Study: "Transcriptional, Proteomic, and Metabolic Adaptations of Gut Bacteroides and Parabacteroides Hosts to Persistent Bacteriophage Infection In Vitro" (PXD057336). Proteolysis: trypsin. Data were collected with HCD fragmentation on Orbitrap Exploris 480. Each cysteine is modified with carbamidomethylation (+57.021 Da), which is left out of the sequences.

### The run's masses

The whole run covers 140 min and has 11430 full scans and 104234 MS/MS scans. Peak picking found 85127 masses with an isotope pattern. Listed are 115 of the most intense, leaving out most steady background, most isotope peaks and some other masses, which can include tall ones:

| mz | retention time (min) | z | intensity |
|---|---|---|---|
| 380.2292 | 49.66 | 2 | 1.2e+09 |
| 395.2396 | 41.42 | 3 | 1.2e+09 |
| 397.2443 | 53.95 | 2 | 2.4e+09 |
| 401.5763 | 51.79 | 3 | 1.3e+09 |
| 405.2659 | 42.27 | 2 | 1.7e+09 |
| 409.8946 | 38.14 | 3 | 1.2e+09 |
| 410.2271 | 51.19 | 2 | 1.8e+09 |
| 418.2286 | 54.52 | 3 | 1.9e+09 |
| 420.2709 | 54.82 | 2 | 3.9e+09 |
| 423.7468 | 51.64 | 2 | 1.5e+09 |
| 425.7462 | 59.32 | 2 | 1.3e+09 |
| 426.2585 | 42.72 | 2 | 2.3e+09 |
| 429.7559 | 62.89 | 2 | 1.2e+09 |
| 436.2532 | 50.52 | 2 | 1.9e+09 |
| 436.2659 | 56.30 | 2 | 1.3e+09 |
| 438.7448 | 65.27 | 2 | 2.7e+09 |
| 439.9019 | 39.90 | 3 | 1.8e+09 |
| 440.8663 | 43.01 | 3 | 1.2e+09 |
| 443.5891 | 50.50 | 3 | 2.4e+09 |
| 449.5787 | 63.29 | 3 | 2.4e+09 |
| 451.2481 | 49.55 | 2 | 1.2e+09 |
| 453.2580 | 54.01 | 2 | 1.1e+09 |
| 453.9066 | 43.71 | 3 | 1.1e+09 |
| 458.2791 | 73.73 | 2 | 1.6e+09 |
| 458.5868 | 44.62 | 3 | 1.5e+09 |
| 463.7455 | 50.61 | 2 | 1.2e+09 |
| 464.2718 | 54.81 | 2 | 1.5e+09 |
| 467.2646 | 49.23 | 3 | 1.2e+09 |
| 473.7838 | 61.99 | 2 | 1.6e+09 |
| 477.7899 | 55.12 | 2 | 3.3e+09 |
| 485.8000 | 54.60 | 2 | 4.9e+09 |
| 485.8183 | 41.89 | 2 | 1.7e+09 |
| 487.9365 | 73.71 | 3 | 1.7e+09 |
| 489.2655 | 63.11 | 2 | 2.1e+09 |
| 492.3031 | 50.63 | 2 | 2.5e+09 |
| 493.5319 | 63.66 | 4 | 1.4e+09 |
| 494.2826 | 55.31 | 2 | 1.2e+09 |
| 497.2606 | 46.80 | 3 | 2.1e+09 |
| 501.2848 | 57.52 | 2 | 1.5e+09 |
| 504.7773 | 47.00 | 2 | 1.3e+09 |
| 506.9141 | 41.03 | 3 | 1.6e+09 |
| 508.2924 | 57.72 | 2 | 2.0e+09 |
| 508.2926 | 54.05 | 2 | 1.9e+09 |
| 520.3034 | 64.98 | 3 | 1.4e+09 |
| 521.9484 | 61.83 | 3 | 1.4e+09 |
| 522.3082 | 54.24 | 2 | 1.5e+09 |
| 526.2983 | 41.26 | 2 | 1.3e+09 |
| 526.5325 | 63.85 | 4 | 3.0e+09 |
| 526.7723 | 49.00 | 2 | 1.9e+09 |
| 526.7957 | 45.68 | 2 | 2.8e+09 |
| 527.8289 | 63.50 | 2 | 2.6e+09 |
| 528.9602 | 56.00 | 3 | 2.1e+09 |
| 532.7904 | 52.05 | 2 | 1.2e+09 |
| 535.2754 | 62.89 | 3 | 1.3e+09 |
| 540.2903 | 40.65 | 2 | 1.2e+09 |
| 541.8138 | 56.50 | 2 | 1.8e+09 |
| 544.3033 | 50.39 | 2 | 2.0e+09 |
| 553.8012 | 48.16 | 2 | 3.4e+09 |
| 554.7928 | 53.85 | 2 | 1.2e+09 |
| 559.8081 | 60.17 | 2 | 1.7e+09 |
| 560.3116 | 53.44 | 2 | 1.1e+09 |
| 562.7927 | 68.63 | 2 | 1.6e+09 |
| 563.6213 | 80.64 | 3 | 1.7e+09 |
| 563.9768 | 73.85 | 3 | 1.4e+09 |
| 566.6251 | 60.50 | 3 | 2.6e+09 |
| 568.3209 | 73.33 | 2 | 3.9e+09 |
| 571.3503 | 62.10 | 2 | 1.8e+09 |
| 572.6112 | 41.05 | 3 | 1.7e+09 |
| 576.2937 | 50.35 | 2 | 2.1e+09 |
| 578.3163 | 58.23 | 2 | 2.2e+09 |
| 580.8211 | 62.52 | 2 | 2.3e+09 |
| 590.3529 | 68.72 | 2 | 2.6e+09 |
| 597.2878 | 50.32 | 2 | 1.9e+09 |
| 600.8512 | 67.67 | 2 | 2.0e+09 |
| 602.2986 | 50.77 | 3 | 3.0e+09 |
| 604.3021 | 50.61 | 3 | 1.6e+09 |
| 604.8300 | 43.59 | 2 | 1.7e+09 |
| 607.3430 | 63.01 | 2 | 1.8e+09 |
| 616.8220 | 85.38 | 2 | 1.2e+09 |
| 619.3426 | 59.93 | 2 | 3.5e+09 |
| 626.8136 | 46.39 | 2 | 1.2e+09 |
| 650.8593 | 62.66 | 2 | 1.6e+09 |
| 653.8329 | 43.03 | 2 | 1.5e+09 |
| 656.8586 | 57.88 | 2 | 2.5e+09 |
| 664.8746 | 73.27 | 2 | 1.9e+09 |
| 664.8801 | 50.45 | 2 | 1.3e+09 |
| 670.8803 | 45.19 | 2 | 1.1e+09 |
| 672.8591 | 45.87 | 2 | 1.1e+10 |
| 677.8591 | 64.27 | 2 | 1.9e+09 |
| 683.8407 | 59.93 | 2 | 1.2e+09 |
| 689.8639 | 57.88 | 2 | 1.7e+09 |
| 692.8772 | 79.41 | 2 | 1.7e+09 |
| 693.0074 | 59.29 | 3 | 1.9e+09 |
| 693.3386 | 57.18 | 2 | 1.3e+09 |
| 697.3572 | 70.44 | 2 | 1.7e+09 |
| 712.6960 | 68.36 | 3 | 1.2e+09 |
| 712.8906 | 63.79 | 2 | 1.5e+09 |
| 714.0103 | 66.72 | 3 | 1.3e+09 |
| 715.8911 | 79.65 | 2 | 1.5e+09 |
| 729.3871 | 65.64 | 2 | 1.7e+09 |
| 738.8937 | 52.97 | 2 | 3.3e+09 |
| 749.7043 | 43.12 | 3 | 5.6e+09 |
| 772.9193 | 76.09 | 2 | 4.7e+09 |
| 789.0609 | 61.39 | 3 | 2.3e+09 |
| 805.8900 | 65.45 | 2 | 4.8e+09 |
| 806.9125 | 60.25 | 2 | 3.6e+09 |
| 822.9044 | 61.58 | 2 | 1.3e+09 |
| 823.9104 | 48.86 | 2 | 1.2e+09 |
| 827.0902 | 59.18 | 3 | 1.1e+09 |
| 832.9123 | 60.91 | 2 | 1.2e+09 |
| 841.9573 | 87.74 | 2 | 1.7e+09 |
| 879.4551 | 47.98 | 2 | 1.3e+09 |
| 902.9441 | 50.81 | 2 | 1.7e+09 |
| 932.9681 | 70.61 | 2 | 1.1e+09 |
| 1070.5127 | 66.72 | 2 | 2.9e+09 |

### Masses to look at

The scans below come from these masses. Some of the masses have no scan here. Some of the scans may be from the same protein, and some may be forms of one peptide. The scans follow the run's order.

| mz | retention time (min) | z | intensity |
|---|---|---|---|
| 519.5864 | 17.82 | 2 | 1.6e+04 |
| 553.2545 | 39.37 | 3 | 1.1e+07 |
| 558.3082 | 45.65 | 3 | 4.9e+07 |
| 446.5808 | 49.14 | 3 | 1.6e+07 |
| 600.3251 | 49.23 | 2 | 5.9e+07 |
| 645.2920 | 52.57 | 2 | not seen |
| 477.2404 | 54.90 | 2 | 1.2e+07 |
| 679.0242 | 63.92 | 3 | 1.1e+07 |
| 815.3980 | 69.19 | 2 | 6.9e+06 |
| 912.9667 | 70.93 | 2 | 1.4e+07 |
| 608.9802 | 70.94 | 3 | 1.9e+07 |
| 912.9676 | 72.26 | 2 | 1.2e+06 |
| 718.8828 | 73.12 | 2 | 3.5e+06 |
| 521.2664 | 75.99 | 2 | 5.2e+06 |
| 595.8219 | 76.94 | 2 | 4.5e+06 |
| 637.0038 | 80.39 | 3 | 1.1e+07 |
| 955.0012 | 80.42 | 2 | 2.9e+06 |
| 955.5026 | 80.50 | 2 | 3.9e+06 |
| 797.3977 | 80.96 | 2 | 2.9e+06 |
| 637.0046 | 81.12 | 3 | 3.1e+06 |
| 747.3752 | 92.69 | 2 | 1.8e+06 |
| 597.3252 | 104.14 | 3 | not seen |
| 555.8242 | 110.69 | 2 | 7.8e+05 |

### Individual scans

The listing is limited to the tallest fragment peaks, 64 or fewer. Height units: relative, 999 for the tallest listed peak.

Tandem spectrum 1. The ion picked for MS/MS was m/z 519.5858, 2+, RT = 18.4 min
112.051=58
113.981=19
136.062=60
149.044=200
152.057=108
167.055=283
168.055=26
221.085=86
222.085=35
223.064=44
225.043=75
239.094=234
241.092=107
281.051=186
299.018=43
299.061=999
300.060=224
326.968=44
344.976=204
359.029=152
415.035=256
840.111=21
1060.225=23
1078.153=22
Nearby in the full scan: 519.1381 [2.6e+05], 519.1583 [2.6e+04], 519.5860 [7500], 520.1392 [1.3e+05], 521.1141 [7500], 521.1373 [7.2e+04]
Best match: no reliable match

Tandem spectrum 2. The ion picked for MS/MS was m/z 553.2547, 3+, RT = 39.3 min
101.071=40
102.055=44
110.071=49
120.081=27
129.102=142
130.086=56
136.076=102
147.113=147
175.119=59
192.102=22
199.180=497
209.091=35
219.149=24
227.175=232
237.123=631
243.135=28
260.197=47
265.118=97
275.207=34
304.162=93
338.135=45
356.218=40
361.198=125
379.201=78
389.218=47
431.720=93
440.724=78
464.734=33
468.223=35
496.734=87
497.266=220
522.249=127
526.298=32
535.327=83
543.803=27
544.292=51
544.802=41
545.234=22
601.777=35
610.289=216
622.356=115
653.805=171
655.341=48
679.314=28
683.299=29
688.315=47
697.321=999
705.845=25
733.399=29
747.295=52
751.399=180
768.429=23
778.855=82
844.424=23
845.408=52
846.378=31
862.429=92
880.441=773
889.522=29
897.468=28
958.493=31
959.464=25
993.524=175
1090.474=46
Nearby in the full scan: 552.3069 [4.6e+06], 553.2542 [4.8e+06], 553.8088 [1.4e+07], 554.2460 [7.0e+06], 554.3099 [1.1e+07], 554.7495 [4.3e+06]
Best match: TYSSPYSDRAPEER - 99%
Source protein: AAA family ATPase (DWX27_23400, A0A3E4KQW4, Bacteroides intestinalis)
Labelled peaks:
y1 +R	175.119
y2 +E	304.162
y6(2+)	379.201
y10(2+)	610.289
y11(2+) +S	653.805
y12(2+) +S	697.321
y13(2+) +Y	778.855
b2 +TY	265.118
y10-NH3(2+)	601.777
y12-H2O(2+)	688.315
a2	237.123
internal YSS	338.135
imm E	102.055
imm Y	136.076
Likely interfering peptide: LLEESPYKK [z=2] - y1 147.113, b2 227.175, y2 275.207, b3 356.218, y4 535.327, y5 622.356, y6 751.399, y7 880.441, y8 993.524

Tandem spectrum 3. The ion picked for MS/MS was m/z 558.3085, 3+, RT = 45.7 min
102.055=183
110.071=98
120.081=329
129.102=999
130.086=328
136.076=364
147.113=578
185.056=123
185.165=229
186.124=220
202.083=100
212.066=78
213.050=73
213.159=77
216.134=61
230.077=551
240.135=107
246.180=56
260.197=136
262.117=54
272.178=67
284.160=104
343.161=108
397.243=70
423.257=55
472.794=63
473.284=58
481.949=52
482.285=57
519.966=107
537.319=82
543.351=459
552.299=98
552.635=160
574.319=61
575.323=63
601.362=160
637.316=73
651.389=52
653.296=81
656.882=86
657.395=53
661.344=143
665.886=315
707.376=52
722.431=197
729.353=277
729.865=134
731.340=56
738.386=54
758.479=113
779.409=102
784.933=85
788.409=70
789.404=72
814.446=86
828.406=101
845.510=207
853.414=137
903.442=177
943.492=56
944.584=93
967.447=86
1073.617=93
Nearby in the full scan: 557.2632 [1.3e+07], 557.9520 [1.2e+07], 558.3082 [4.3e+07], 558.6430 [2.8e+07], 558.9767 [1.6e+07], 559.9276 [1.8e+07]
Best match: DNIEKEVSSKPSVIK - 50%; DNIEKEVSSKPSVLK - 50%
Leucine and isoleucine cannot be told apart here.
Source protein: DUF3078 domain-containing protein (EAJ06_11445, A0A4Q5HFH4, Bacteroides intestinalis)
Labelled peaks, assuming the first:
y1 +K	147.113
y2 +I	260.197
y5 +PSV	543.351
y5(2+)	272.178
y7 +SK	758.479
y8 +S	845.510
y8(2+)	423.257
y9 +V	944.584
y9(2+)	472.794
y10 +E	1073.617
y10(2+)	537.319
y11(2+) +K	601.362
y12(2+) +E	665.886
y13(2+) +I	722.431
y13(3+)	481.949
y14(3+) +N	519.966
b2 +DN	230.077
b3 +I	343.161
b6 +EKE	729.353
b7 +V	828.406
b13(2+)	707.376
y1-H2O	129.102
y1-NH3	130.086
y12-H2O(2+)	656.882
b2-H2O	212.066
b2-NH3	213.050
a2	202.083
precursor-H2O(3+)	552.299
precursor-NH3(3+)	552.635
internal SK	216.134
internal PSV	284.160
internal PSVI	397.243
imm E	102.055
y13(3+) iso1	482.285
Likely interfering peptide: LVNQGMIQGR [z=2] - b2 213.159, y4 473.284, y6 661.344, y7 789.404, y8 903.442

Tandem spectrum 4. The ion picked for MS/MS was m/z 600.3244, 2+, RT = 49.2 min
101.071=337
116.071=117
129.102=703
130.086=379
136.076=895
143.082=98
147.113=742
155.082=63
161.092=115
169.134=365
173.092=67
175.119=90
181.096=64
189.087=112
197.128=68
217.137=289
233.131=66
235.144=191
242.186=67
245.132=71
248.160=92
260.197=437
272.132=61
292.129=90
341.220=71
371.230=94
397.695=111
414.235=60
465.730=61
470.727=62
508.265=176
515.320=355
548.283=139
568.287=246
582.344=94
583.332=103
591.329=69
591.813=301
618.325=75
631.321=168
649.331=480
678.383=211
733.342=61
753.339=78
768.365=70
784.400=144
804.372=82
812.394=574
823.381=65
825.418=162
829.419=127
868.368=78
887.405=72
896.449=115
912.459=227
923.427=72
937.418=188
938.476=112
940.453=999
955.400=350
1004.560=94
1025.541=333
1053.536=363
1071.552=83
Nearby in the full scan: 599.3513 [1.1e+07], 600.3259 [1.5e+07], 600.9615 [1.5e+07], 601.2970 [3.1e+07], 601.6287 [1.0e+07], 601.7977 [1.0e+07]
Best match: RDLYTYQLK - 99%
Source protein: Uncharacterized protein (DW712_18160, A0A414L4U5, Bacteroides intestinalis)
Labelled peaks:
y1 +K	147.113
y2 +L	260.197
b2 +RD	272.132
b4 +LY	548.283
b5 +T	649.331
b6 +Y	812.394
b7 +Q	940.453
b7(2+)	470.727
b8 +L	1053.536
y1-H2O	129.102
y1-NH3	130.086
y2-H2O	242.186
y3-NH3	371.230
b5-H2O	631.321
b6-H2O(2+)	397.695
b7-NH3	923.427
a6	784.400
a7	912.459
a8	1025.541
precursor-NH3(2+)	591.813
internal YQ	292.129
imm Q	101.071
imm Y	136.076
Likely interfering peptide: STTDKAEATAM[+15.9949]YPGITK [z=3] - b2 189.087, y2 248.160, y5 515.320, y6 678.383, b8 804.372, y7 825.418, y8 896.449

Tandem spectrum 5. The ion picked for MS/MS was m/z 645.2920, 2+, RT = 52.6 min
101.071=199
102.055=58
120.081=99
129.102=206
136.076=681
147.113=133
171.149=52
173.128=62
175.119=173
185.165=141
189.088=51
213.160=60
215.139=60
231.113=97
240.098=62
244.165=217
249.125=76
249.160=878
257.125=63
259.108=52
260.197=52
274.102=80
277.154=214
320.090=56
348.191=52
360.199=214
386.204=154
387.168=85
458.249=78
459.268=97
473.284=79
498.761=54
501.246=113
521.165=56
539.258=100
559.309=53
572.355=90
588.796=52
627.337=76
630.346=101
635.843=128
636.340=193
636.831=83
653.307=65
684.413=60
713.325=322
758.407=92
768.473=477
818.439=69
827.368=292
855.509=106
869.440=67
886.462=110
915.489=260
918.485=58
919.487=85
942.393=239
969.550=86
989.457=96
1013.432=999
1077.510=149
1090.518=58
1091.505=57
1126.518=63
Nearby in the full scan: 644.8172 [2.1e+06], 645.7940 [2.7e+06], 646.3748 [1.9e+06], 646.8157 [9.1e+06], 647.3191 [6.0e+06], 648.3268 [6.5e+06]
Best match: YIADNPDYYR - 99%
Source protein: DUF3078 domain-containing protein (EAJ06_11445, A0A4Q5HFH4, Bacteroides intestinalis)
Labelled peaks:
y1 +R	175.119
y3 +YY	501.246
y5 +PD	713.325
y6 +N	827.368
y7 +D	942.393
y8 +A	1013.432
y9 +I	1126.518
b2 +YI	277.154
b3 +A	348.191
a2	249.160
imm Y	136.076

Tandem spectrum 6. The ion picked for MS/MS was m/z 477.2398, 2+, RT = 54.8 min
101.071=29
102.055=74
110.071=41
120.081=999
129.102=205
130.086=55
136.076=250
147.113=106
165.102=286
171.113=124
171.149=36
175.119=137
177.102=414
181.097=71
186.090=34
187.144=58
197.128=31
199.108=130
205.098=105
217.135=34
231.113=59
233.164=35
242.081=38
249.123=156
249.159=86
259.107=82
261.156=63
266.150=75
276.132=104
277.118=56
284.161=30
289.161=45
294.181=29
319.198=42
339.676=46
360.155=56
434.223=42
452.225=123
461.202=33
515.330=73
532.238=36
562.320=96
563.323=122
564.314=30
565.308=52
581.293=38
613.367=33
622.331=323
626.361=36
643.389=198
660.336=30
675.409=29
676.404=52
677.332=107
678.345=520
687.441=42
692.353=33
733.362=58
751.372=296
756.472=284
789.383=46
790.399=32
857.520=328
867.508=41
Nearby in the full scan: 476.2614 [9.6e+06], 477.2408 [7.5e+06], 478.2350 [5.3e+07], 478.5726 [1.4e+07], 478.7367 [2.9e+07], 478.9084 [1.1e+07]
Best match: FQPFDTAK - 99%
Source protein: DUF3078 domain-containing protein (EAJ06_11445, A0A4Q5HFH4, Bacteroides intestinalis)
Labelled peaks:
y1 +K	147.113
y3 +TA	319.198
y4 +D	434.223
y5 +F	581.293
y6 +P	678.345
y6(2+)	339.676
b2 +FQ	276.132
y1-H2O	129.102
y1-NH3	130.086
y6-H2O	660.336
y7-NH3	789.383
b2-NH3	259.107
internal PFD	360.155
internal PFDT	461.202
internal PFDTA	532.238
imm Q	101.071
imm F	120.081
Likely interfering peptide: GFEGLYNR [z=2] - y1 175.119, b2 205.098, y2 289.161, y3 452.225, y4 565.308, y5 622.331, y6 751.372

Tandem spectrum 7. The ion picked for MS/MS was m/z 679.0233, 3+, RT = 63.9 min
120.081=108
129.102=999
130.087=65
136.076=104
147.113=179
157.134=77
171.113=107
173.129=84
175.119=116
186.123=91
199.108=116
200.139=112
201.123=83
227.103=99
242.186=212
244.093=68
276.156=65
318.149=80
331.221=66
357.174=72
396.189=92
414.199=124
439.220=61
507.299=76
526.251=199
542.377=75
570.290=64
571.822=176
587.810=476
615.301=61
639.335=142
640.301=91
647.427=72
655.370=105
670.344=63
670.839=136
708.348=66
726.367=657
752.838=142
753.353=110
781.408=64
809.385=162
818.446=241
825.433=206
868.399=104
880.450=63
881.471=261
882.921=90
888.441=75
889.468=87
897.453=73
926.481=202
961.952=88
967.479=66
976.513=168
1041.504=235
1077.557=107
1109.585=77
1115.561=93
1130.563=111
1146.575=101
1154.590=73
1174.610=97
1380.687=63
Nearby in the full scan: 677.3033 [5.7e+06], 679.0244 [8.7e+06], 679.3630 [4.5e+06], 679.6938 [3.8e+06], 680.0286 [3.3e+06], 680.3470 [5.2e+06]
Best match: LKPGSATPELDTVSISYEK - 99%
Source protein: DUF3078 domain-containing protein (EAJ06_11445, A0A4Q5HFH4, Bacteroides intestinalis)
Labelled peaks:
y1 +K	147.113
y2 +E	276.156
y3 +Y	439.220
y4 +S	526.251
y5 +I	639.335
y6 +S	726.367
y7 +V	825.433
y8 +T	926.481
y9 +D	1041.504
y10 +L	1154.590
y12 +PE	1380.687
y17(2+)	897.453
b2 +LK	242.186
b7	655.370
b9 +PE	881.471
b11 +LD	1109.585
b17(2+)	880.450
y1-H2O	129.102
y1-NH3	130.087
y6-H2O	708.348
y17-H2O(2+)	888.441
internal SATP	357.174
internal PGSAT	414.199
imm Y	136.076

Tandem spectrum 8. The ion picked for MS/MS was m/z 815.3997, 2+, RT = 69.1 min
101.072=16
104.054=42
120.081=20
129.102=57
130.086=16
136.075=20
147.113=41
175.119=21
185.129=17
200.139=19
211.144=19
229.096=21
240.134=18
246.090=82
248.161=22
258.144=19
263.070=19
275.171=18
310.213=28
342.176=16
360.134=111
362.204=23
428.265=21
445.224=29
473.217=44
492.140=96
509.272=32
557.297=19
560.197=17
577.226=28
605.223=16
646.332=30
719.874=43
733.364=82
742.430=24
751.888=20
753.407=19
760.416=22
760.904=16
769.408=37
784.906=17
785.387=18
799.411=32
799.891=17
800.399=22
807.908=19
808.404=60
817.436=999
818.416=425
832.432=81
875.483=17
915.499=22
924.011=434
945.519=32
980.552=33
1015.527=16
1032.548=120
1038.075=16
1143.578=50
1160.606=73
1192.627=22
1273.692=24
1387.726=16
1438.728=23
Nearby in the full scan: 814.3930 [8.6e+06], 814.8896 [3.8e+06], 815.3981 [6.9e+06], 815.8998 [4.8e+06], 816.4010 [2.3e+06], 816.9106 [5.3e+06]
Best match: unassigned

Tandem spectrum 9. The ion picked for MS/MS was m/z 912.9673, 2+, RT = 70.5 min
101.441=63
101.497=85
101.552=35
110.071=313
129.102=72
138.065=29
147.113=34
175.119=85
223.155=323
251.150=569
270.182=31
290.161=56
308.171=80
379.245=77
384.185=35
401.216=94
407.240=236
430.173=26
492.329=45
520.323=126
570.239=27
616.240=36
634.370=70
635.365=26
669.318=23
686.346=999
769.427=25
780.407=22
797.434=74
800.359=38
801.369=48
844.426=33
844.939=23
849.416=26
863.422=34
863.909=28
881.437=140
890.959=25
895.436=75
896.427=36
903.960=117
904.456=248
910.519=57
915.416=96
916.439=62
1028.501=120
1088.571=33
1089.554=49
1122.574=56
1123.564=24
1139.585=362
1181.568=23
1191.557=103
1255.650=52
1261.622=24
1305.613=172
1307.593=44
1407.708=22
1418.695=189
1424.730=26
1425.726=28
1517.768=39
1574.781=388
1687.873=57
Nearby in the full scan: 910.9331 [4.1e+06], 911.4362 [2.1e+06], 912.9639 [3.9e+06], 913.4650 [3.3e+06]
Best match: HLGVLNYLNDPSTPER - 99%
Source protein: DUF3078 domain-containing protein (EAJ06_11445, A0A4Q5HFH4, Bacteroides intestinalis)
Labelled peaks:
y1 +R	175.119
y3 +PE	401.216
y6 +PST	686.346
y7 +D	801.369
y8 +N	915.416
y9 +L	1028.501
y10 +Y	1191.557
y11 +N	1305.613
y12 +L	1418.695
y13 +V	1517.768
y14 +G	1574.781
y15 +L	1687.873
y15(2+)	844.426
b2 +HL	251.150
b3 +G	308.171
b4 +V	407.240
b5 +L	520.323
b6 +N	634.370
b7 +Y	797.434
b8 +L	910.519
b10 +ND	1139.585
b13 +PST	1424.730
y3-NH3	384.185
y6-NH3	669.318
b3-H2O	290.161
b7-NH3	780.407
b10-NH3	1122.574
b13-NH3	1407.708
a2	223.155
a4	379.245
a5	492.329
precursor-H2O(2+)	903.960
precursor-NH3(2+)	904.456
internal LGV	270.182
imm H	110.071
b13 iso1	1425.726

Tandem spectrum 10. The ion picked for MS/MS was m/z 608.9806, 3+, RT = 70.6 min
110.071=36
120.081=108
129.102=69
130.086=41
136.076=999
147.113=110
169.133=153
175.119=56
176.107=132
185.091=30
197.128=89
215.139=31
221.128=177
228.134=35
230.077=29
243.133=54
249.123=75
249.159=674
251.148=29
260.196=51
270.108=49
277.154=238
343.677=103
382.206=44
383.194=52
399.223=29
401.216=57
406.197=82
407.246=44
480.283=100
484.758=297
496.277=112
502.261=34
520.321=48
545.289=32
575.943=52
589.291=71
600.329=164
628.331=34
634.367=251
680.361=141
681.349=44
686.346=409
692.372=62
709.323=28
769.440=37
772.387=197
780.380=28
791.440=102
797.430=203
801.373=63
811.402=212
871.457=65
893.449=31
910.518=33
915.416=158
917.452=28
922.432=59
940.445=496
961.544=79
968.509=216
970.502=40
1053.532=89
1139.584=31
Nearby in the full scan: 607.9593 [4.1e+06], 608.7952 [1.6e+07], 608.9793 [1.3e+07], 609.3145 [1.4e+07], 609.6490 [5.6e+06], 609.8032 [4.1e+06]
The same neutral mass as scan 9, in a different charge state and at about the same time. The peaks in common include scan 9's b7, b8, b10, y1, y3, y6, y7 and y8.
Best match: HLGVLNYLNDPSTPER - 99%
Source protein: DUF3078 domain-containing protein (EAJ06_11445, A0A4Q5HFH4, Bacteroides intestinalis)
Labelled peaks:
y1 +R	175.119
y3 +PE	401.216
y4 +T	502.261
y5 +S	589.291
y6 +P	686.346
y6(2+)	343.677
y7 +D	801.373
y8 +N	915.416
b2 +HL	251.148
b5 +GVL	520.321
b6 +N	634.367
b7 +Y	797.430
b7(2+)	399.223
b8 +L	910.518
b10 +ND	1139.584
a7	769.440
internal PSTP	383.194
imm H	110.071
imm Y	136.076
Likely interfering peptide: YLEMAEGYIK [z=2] - y1 147.113, y2 260.196, b2 277.154, b3 406.197, y4 480.283, y6 680.361, y7 811.402, y8 940.445, y9 1053.532

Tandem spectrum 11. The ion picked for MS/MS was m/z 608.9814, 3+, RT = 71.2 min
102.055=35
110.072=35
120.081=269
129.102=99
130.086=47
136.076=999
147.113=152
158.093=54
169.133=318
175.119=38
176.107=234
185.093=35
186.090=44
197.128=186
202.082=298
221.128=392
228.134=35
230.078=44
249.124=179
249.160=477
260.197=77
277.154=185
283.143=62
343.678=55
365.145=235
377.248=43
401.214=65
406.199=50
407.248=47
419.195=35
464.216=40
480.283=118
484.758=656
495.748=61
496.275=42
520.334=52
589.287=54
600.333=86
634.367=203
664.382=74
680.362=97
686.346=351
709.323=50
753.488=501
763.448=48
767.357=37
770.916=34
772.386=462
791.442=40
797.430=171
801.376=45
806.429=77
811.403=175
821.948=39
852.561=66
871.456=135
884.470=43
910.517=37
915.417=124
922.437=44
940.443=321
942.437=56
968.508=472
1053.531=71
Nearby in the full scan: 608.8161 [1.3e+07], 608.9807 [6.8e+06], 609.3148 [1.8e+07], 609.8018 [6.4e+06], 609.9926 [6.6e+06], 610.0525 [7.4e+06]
Same neutral mass as scan 9, in a different charge state. The peaks in common include that scan's b6, b7, b8, y1, y3, y6, y7 and y8.
Best match: HLGVLNYLNDPSTPER - 99%
Source protein: DUF3078 domain-containing protein (EAJ06_11445, A0A4Q5HFH4, Bacteroides intestinalis)
Labelled peaks:
y1 +R	175.119
y3 +PE	401.214
y6 +PST	686.346
y6(2+)	343.678
y7 +D	801.376
y8 +N	915.417
b6	634.367
b7 +Y	797.430
b8 +L	910.517
y1-NH3	158.093
imm E	102.055
imm H	110.072
imm Y	136.076
Likely interfering peptide: YLEMAEGYIK [z=2] - y1 147.113, y2 260.197, b2 277.154, b3 406.199, y4 480.283, y6 680.362, y7 811.403, y8 940.443, y9 1053.531

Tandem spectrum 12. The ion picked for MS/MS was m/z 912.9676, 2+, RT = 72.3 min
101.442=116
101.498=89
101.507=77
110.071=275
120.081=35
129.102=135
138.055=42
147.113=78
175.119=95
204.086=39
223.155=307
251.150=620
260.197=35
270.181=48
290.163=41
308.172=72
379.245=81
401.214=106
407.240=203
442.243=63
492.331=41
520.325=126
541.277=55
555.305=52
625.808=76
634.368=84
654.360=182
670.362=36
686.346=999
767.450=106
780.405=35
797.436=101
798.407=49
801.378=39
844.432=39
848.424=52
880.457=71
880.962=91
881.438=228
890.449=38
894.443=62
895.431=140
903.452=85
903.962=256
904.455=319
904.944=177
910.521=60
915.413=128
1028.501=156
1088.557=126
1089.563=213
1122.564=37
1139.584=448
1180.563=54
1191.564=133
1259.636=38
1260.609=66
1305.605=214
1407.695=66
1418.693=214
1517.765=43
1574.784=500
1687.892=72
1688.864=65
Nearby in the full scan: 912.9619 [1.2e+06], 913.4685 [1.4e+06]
The same precursor as scan 9, but 2 min later. Recurring here: scan 9's y8, y9, y10, y11, y12, y13, y14 and y15(2+).
Best match: HLGVLNYLNDPSTPER - 99%
Source protein: DUF3078 domain-containing protein (EAJ06_11445, A0A4Q5HFH4, Bacteroides intestinalis)
Labelled peaks:
y1 +R	175.119
y3 +PE	401.214
y6 +PST	686.346
y7 +D	801.378
y8 +N	915.413
y9 +L	1028.501
y10 +Y	1191.564
y11 +N	1305.605
y12 +L	1418.693
y13 +V	1517.765
y14 +G	1574.784
y15(2+) +L	844.432
b2 +HL	251.150
b3 +G	308.172
b4 +V	407.240
b5 +L	520.325
b6 +N	634.368
b7 +Y	797.436
b8 +L	910.521
b10 +ND	1139.584
b3-H2O	290.163
b7-NH3	780.405
b10-NH3	1122.564
b13-NH3	1407.695
a2	223.155
a4	379.245
a5	492.331
precursor-H2O(2+)	903.962
precursor-NH3(2+)	904.455
internal LGV	270.181
imm H	110.071

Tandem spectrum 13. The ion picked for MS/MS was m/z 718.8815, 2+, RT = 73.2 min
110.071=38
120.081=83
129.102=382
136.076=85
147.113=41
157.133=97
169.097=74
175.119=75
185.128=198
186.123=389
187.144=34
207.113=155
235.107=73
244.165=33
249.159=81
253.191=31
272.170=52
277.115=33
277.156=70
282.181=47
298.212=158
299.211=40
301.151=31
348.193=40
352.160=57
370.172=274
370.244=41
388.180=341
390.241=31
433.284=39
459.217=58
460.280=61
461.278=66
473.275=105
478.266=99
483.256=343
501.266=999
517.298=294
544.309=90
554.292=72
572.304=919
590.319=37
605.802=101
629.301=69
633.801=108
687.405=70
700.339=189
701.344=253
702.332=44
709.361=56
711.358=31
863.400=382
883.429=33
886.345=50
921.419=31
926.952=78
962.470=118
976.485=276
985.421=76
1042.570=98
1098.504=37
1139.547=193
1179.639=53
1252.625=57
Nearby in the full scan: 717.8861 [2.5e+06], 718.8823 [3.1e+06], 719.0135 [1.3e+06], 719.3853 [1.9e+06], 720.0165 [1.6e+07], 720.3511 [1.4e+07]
Best match: ALLYLYANENPR - 99%
Source protein: DUF3078 domain-containing protein (EAJ06_11445, A0A4Q5HFH4, Bacteroides intestinalis)
Labelled peaks:
y1 +R	175.119
y2 +P	272.170
y5 +NEN	629.301
y6 +A	700.339
y7 +Y	863.400
y8 +L	976.485
y9 +Y	1139.547
y10 +L	1252.625
b2 +AL	185.128
b3 +L	298.212
b4 +Y	461.278
a2	157.133
a4	433.284
internal LYA	348.193
internal LLY	390.241
imm Y	136.076

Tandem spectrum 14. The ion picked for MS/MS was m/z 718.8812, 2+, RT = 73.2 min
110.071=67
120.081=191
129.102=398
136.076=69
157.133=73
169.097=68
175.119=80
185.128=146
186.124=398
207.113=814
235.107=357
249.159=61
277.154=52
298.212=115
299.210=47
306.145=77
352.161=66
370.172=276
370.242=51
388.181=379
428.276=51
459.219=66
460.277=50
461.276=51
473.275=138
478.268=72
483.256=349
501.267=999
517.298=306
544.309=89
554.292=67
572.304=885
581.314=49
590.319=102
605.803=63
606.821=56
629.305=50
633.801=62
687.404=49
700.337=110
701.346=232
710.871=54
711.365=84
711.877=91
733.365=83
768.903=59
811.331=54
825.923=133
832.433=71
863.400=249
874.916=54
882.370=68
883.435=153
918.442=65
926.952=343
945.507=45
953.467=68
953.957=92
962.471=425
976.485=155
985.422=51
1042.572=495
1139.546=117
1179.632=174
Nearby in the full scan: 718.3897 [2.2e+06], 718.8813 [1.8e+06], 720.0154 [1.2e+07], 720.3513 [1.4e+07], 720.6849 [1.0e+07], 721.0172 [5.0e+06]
The same precursor as scan 13 and at about the same time. Recurring here: that scan's b3, b4, y1, y5, y6, y7, y8 and y9.
Best match: ALLYLYANENPR - 90%
Source protein: DUF3078 domain-containing protein (EAJ06_11445, A0A4Q5HFH4, Bacteroides intestinalis)
Labelled peaks:
y1 +R	175.119
y5	629.305
y6 +A	700.337
y7 +Y	863.400
y8 +L	976.485
y9 +Y	1139.546
b2 +AL	185.128
b3 +L	298.212
b4 +Y	461.276
a2	157.133
imm Y	136.076

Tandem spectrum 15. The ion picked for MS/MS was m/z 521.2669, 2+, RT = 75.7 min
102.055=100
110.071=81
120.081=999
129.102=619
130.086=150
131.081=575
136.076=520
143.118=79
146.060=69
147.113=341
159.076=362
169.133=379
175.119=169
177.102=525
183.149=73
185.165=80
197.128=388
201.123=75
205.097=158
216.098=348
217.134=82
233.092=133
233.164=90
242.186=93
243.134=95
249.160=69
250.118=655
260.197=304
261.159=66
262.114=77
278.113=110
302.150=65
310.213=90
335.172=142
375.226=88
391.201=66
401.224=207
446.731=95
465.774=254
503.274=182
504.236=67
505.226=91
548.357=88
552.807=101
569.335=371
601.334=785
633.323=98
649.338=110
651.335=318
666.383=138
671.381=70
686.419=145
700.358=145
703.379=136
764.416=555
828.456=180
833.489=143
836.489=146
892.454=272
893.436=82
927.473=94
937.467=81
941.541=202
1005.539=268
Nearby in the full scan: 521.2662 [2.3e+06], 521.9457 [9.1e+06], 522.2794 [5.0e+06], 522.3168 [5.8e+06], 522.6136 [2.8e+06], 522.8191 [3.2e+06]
Best match: NYLEFDLK - 99%
Source protein: Uncharacterized protein (DW712_18160, A0A414L4U5, Bacteroides intestinalis)
Labelled peaks:
y1 +K	147.113
y2 +L	260.197
y3 +D	375.226
y5 +EF	651.335
y6 +L	764.416
y7 +Y	927.473
b2 +NY	278.113
b3 +L	391.201
y1-H2O	129.102
y1-NH3	130.086
y2-H2O	242.186
y5-H2O	633.323
a2	250.118
internal LEFD	505.226
imm E	102.055
imm F	120.081
imm Y	136.076
Likely interfering peptide: SAGFPVIKDLM[+15.9949]VDR [z=3] - b2 159.076, y1 175.119, b3 216.098, y5 649.338, y7 892.454, y8 1005.539

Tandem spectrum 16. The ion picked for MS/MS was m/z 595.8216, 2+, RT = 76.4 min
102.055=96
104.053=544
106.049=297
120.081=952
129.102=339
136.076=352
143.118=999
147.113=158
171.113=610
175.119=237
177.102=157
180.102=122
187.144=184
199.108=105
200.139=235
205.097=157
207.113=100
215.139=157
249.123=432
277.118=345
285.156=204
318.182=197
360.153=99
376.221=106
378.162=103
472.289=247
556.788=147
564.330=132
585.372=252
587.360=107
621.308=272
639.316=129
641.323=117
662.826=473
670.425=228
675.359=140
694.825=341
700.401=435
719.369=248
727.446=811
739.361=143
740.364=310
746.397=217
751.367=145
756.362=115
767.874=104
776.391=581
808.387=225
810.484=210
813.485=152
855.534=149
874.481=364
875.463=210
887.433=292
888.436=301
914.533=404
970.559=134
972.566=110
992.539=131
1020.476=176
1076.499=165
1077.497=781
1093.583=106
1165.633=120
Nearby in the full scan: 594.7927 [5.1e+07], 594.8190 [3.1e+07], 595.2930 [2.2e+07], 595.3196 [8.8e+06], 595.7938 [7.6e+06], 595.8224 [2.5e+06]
Best match: FETIDLPVTR - 90%
Source protein: histidine kinase (DWZ95_09610, A0A415NAH0, Bacteroides intestinalis)
Labelled peaks:
y1 +R	175.119
y4 +PVT	472.289
y5 +L	585.372
y6 +D	700.401
y7 +I	813.485
y8 +T	914.533
b2 +FE	277.118
b3 +T	378.162
b6 +IDL	719.369
b3-H2O	360.153
a2	249.123
imm E	102.055
imm F	120.081

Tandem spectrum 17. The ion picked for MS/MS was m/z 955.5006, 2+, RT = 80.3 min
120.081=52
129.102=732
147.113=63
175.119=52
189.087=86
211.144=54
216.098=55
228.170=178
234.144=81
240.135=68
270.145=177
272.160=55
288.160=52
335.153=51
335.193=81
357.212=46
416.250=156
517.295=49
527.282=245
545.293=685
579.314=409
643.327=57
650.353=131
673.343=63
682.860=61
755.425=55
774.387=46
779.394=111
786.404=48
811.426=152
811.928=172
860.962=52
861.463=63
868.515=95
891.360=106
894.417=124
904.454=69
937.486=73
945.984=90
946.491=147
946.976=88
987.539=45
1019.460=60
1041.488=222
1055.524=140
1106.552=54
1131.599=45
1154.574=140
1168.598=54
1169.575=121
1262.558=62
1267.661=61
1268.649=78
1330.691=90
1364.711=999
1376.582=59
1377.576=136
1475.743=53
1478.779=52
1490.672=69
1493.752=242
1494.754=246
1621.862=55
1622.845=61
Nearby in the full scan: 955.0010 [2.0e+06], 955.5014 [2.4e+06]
Best match: TSVKEPLLFDEAPFTSK selected as M+1 - 99%
Source protein: DUF3078 domain-containing protein (EAJ06_11445, A0A4Q5HFH4, Bacteroides intestinalis)
Labelled peaks:
y1 +K	147.113
y2 +S	234.144
y3 +T	335.193
y5 +PF	579.314
y6 +A	650.353
y7 +E	779.394
y8 +D	894.417
y9 +F	1041.488
y10 +L	1154.574
y11 +L	1267.661
y12 +P	1364.711
y12(2+)	682.860
y13 +E	1493.752
y14 +K	1621.862
y14(2+)	811.426
y15(2+) +V	860.962
b2 +TS	189.087
b4 +VK	416.250
b5 +E	545.293
b7 +PL	755.425
b8 +L	868.515
b12	1330.691
y1-H2O	129.102
y13-H2O	1475.743
b3-H2O	270.145
b5-H2O	527.282
a5	517.295
precursor-NH3(2+)	946.491
internal PL	211.144
internal VK	228.170
internal VKE	357.212
imm F	120.081
y14(2+) iso1	811.928
y15(2+) iso1	861.463
y13 iso1	1494.754

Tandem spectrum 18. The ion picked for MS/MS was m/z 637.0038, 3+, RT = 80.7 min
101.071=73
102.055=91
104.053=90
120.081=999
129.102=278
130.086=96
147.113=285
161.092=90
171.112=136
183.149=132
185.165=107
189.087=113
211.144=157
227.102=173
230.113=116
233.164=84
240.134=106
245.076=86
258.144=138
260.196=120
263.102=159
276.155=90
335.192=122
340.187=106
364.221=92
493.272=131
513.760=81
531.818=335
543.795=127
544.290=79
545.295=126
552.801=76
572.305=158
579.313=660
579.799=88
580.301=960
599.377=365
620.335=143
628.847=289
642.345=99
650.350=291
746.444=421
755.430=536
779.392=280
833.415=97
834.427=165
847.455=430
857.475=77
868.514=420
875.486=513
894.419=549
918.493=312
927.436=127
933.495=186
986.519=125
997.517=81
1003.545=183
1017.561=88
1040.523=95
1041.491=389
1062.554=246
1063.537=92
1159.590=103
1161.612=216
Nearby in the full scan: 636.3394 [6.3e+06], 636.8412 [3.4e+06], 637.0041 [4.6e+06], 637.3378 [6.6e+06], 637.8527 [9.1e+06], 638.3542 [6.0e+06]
Best match: TSVKEPLLFDEAPFTSK - 99%
Source protein: DUF3078 domain-containing protein (EAJ06_11445, A0A4Q5HFH4, Bacteroides intestinalis)
Labelled peaks:
y1 +K	147.113
y3 +TS	335.192
y5 +PF	579.313
y6 +A	650.350
y7 +E	779.392
y8 +D	894.419
y9 +F	1041.491
b2 +TS	189.087
b5 +VKE	545.295
b6 +P	642.345
b7 +L	755.430
b8 +L	868.514
y1-H2O	129.102
y1-NH3	130.086
a2	161.092
internal EPL	340.187
imm E	102.055
imm F	120.081
Likely interfering peptide: LGTQEFPEILK [z=2] - b2 171.112, y2 260.196, y5 599.377, y6 746.444, y7 875.486, y8 1003.545, y10 1161.612

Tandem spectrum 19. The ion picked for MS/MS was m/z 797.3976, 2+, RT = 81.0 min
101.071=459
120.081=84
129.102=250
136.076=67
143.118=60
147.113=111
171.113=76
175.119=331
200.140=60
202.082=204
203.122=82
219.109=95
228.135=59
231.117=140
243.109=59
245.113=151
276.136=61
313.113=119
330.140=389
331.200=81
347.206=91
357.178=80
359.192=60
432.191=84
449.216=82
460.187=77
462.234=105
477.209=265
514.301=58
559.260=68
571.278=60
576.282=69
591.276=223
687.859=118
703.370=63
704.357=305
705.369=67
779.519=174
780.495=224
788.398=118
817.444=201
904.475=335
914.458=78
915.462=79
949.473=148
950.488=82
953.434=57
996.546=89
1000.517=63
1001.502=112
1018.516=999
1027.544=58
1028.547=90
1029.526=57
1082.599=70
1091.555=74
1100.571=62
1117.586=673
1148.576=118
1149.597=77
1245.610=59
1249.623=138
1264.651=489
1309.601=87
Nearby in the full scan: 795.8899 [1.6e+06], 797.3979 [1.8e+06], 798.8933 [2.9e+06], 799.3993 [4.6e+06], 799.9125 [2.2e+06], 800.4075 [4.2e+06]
Best match: SNQFVNSLLEDTAR - 99%
Source protein: histidine kinase (DWZ95_09610, A0A415NAH0, Bacteroides intestinalis)
Labelled peaks:
y1 +R	175.119
y3 +TA	347.206
y4 +D	462.234
y5 +E	591.276
y6 +L	704.357
y7 +L	817.444
y8 +S	904.475
y9 +N	1018.516
y10 +V	1117.586
y11 +F	1264.651
b2 +SN	202.082
b3 +Q	330.140
b4 +F	477.209
b5 +V	576.282
y9-H2O	1000.517
y9-NH3	1001.502
y10-NH3	1100.571
y12-H2O(2+)	687.859
b3-NH3	313.113
b4-NH3	460.187
b5-NH3	559.260
a4	449.216
precursor-H2O(2+)	788.398
internal NQ	243.109
internal QF	276.136
imm Q	101.071
imm F	120.081

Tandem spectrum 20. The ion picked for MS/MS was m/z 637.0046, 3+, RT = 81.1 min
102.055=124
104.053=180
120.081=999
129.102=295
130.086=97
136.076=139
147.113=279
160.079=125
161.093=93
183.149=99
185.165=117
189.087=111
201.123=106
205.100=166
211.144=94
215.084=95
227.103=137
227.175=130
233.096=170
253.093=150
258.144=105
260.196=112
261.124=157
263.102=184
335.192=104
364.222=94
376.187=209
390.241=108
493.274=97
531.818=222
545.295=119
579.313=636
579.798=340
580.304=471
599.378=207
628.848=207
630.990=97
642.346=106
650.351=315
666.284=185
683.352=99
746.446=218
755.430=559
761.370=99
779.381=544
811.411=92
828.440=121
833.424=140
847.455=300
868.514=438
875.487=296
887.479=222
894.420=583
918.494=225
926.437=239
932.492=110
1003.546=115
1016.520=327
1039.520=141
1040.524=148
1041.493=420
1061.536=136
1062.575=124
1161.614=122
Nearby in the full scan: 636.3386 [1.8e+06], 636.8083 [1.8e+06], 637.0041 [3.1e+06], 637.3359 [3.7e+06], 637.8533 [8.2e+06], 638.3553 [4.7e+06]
Same precursor as scan 18 and at about the same time. The peaks in common include that scan's b7, b8, y1, y3, y5, y6, y8 and y9.
Best match: TSVKEPLLFDEAPFTSK - 99%
Source protein: DUF3078 domain-containing protein (EAJ06_11445, A0A4Q5HFH4, Bacteroides intestinalis)
Labelled peaks:
y1 +K	147.113
y3 +TS	335.192
y5 +PF	579.313
y6 +A	650.351
y8 +DE	894.420
y9 +F	1041.493
b2 +TS	189.087
b5 +VKE	545.295
b6 +P	642.346
b7 +L	755.430
b8 +L	868.514
y1-H2O	129.102
y1-NH3	130.086
a2	161.093
internal PL-CO	183.149
internal PL	211.144
internal EP	227.103
internal LL	227.175
internal KE	258.144
internal FD	263.102
internal LFD	376.187
imm E	102.055
imm F	120.081
Likely interfering peptide: LGTQEFPEILK [z=2] - y2 260.196, y5 599.378, y6 746.446, y7 875.487, y8 1003.546, y10 1161.614

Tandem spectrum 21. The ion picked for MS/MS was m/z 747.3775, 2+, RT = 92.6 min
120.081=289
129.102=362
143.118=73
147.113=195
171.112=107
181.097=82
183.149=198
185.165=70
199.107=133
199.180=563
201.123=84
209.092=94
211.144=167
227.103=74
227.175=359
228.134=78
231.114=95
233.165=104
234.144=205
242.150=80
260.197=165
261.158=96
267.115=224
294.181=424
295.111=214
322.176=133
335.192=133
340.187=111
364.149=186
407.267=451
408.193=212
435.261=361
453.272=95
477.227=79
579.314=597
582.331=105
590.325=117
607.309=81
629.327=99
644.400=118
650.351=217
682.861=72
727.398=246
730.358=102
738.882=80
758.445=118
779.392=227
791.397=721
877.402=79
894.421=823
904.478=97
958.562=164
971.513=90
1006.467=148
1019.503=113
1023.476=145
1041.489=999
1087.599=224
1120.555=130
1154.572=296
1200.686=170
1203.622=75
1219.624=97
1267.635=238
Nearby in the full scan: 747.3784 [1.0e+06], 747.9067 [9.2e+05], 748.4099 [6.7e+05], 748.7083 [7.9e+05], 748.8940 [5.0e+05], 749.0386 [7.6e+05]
Compared with scan 18, the neutral mass is about 415.25 Da lighter. Shared peaks include scan 18's y1, y3, y5, y6, y7, y8 and y9. Shifted by that mass: that scan's b6 to 227.103 (b2 here), b7 to 340.187 (b3 here), b8 to 453.272 (b4 here).
Best match: EPLLFDEAPFTSK - 99%
Source protein: DUF3078 domain-containing protein (EAJ06_11445, A0A4Q5HFH4, Bacteroides intestinalis)
Labelled peaks:
y1 +K	147.113
y2 +S	234.144
y3 +T	335.192
y5 +PF	579.314
y6 +A	650.351
y7 +E	779.392
y8 +D	894.421
y9 +F	1041.489
y10 +L	1154.572
y12(2+) +PL	682.861
b2 +EP	227.103
b3 +L	340.187
b4 +L	453.272
y1-H2O	129.102
y8-NH3	877.402
y9-H2O	1023.476
b2-H2O	209.092
b3-H2O	322.176
b4-H2O	435.261
b5-H2O	582.331
a2	199.107
internal PL-CO	183.149
internal PL	211.144
internal LF-CO	233.165
internal LF	261.158
imm F	120.081
Likely interfering peptide: ILFTDIPSAEM[+15.9949]IK [z=2] - b2 227.175, y2 260.197, y5 607.309, y7 791.397, y8 904.478, y9 1019.503, y10 1120.555

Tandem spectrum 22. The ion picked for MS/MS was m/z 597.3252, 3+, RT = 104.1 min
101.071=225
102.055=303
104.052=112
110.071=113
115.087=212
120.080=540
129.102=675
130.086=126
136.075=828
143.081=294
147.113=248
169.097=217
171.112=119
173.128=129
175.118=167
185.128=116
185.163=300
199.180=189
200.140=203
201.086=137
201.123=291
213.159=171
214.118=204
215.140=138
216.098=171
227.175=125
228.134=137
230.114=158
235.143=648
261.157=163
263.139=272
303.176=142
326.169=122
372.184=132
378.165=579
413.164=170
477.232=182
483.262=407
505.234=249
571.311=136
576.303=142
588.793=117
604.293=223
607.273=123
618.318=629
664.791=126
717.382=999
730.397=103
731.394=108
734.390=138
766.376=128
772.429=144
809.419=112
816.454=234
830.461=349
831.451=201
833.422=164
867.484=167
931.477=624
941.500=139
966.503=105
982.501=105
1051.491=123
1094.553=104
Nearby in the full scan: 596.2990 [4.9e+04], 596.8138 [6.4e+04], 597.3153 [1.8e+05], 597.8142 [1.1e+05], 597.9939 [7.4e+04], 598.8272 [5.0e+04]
Best match: no reliable match
Some peaks fit a peptide that may have been co-isolated: VYDVVISDGAR [z=2] - y1 175.118, b2 263.139, y3 303.176, b3 378.165, b4 477.232, y5 505.234, b5 576.303, y6 618.318, y8 816.454, y10 1094.553

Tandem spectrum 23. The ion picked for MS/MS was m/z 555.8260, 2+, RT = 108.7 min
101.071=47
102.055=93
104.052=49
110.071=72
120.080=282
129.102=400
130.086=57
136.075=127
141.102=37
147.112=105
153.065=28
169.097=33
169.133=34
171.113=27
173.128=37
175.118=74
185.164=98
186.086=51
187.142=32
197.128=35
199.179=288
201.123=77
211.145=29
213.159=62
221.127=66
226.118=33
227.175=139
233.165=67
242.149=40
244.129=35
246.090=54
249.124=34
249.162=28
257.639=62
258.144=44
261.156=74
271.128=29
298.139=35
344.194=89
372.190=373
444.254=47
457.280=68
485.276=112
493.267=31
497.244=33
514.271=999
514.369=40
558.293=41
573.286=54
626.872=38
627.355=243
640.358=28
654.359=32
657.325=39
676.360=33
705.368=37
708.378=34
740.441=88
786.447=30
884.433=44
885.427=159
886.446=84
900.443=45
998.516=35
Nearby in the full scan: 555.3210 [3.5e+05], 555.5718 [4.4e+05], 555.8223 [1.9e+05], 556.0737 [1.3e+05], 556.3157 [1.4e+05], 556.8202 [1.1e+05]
Best match: KEITAPLPNK - 45%
Source protein: histidine kinase (evgS_7, A0A174PPZ6, Bacteroides thetaiotaomicron), if the peptide is right
Labelled peaks:
y1 +K	147.112
y2 +N	261.156
y7	740.441
b2 +KE	258.144
b6	640.358
y1-H2O	129.102
y1-NH3	130.086
y2-NH3	244.129
imm E	102.055

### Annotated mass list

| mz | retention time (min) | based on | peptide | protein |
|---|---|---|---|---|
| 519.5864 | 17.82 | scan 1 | unlabelled | - |
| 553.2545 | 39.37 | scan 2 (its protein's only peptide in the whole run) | TYSSPYSDRAPEER | AAA family ATPase (A0A3E4KQW4) (rests on one peptide) |
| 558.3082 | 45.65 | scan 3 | DNIEKEVSSKPSVIK (I or L uncertain) | DUF3078 domain-containing protein (A0A4Q5HFH4) |
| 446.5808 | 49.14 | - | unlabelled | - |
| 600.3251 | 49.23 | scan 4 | RDLYTYQLK | Uncharacterized protein (A0A414L4U5) |
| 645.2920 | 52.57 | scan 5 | YIADNPDYYR | DUF3078 domain-containing protein (A0A4Q5HFH4) |
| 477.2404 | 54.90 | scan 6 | FQPFDTAK | DUF3078 domain-containing protein (A0A4Q5HFH4) |
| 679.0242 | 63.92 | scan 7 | LKPGSATPELDTVSISYEK | DUF3078 domain-containing protein (A0A4Q5HFH4) |
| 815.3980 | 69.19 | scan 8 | unlabelled | - |
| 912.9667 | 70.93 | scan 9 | HLGVLNYLNDPSTPER | DUF3078 domain-containing protein (A0A4Q5HFH4) |
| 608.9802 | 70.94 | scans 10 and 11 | HLGVLNYLNDPSTPER | DUF3078 domain-containing protein (A0A4Q5HFH4) |
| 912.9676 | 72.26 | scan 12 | HLGVLNYLNDPSTPER | DUF3078 domain-containing protein (A0A4Q5HFH4) |
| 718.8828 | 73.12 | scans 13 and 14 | ALLYLYANENPR | DUF3078 domain-containing protein (A0A4Q5HFH4) |
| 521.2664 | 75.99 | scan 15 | NYLEFDLK | Uncharacterized protein (A0A414L4U5) |
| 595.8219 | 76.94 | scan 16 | FETIDLPVTR | histidine kinase (A0A415NAH0) |
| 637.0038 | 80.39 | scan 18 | TSVKEPLLFDEAPFTSK | DUF3078 domain-containing protein (A0A4Q5HFH4) |
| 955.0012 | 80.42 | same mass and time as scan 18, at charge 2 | TSVKEPLLFDEAPFTSK | DUF3078 domain-containing protein (A0A4Q5HFH4) |
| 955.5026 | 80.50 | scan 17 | TSVKEPLLFDEAPFTSK selected as M+1 | DUF3078 domain-containing protein (A0A4Q5HFH4) |
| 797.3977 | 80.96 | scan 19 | SNQFVNSLLEDTAR | histidine kinase (A0A415NAH0) |
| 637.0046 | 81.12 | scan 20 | TSVKEPLLFDEAPFTSK | DUF3078 domain-containing protein (A0A4Q5HFH4) |
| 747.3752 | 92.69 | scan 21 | EPLLFDEAPFTSK | DUF3078 domain-containing protein (A0A4Q5HFH4) |
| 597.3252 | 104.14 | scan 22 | unlabelled | - |
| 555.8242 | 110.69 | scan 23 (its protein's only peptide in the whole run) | KEITAPLPNK (only a guess) | histidine kinase (A0A174PPZ6), if the peptide is right (rests on one peptide) |

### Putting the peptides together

- Scans 3, 5, 6, 7, 9, 10, 11, 12, 13, 14, 17, 18, 20 and 21: 8 peptides of DUF3078 domain-containing protein (EAJ06_11445, A0A4Q5HFH4, Bacteroides intestinalis). These scans cover residues 55-99, 121-145, 155-166 and 183-197 of its 480 residues.
- Scans 4 and 15: 2 peptides of Uncharacterized protein (DW712_18160, A0A414L4U5, Bacteroides intestinalis). These scans cover residues 69-85 of its 136 residues.
- Scans 16 and 19: 2 peptides of histidine kinase (DWZ95_09610, A0A415NAH0, Bacteroides intestinalis). These scans cover residues 192-201 and 204-217 of its 1333 residues.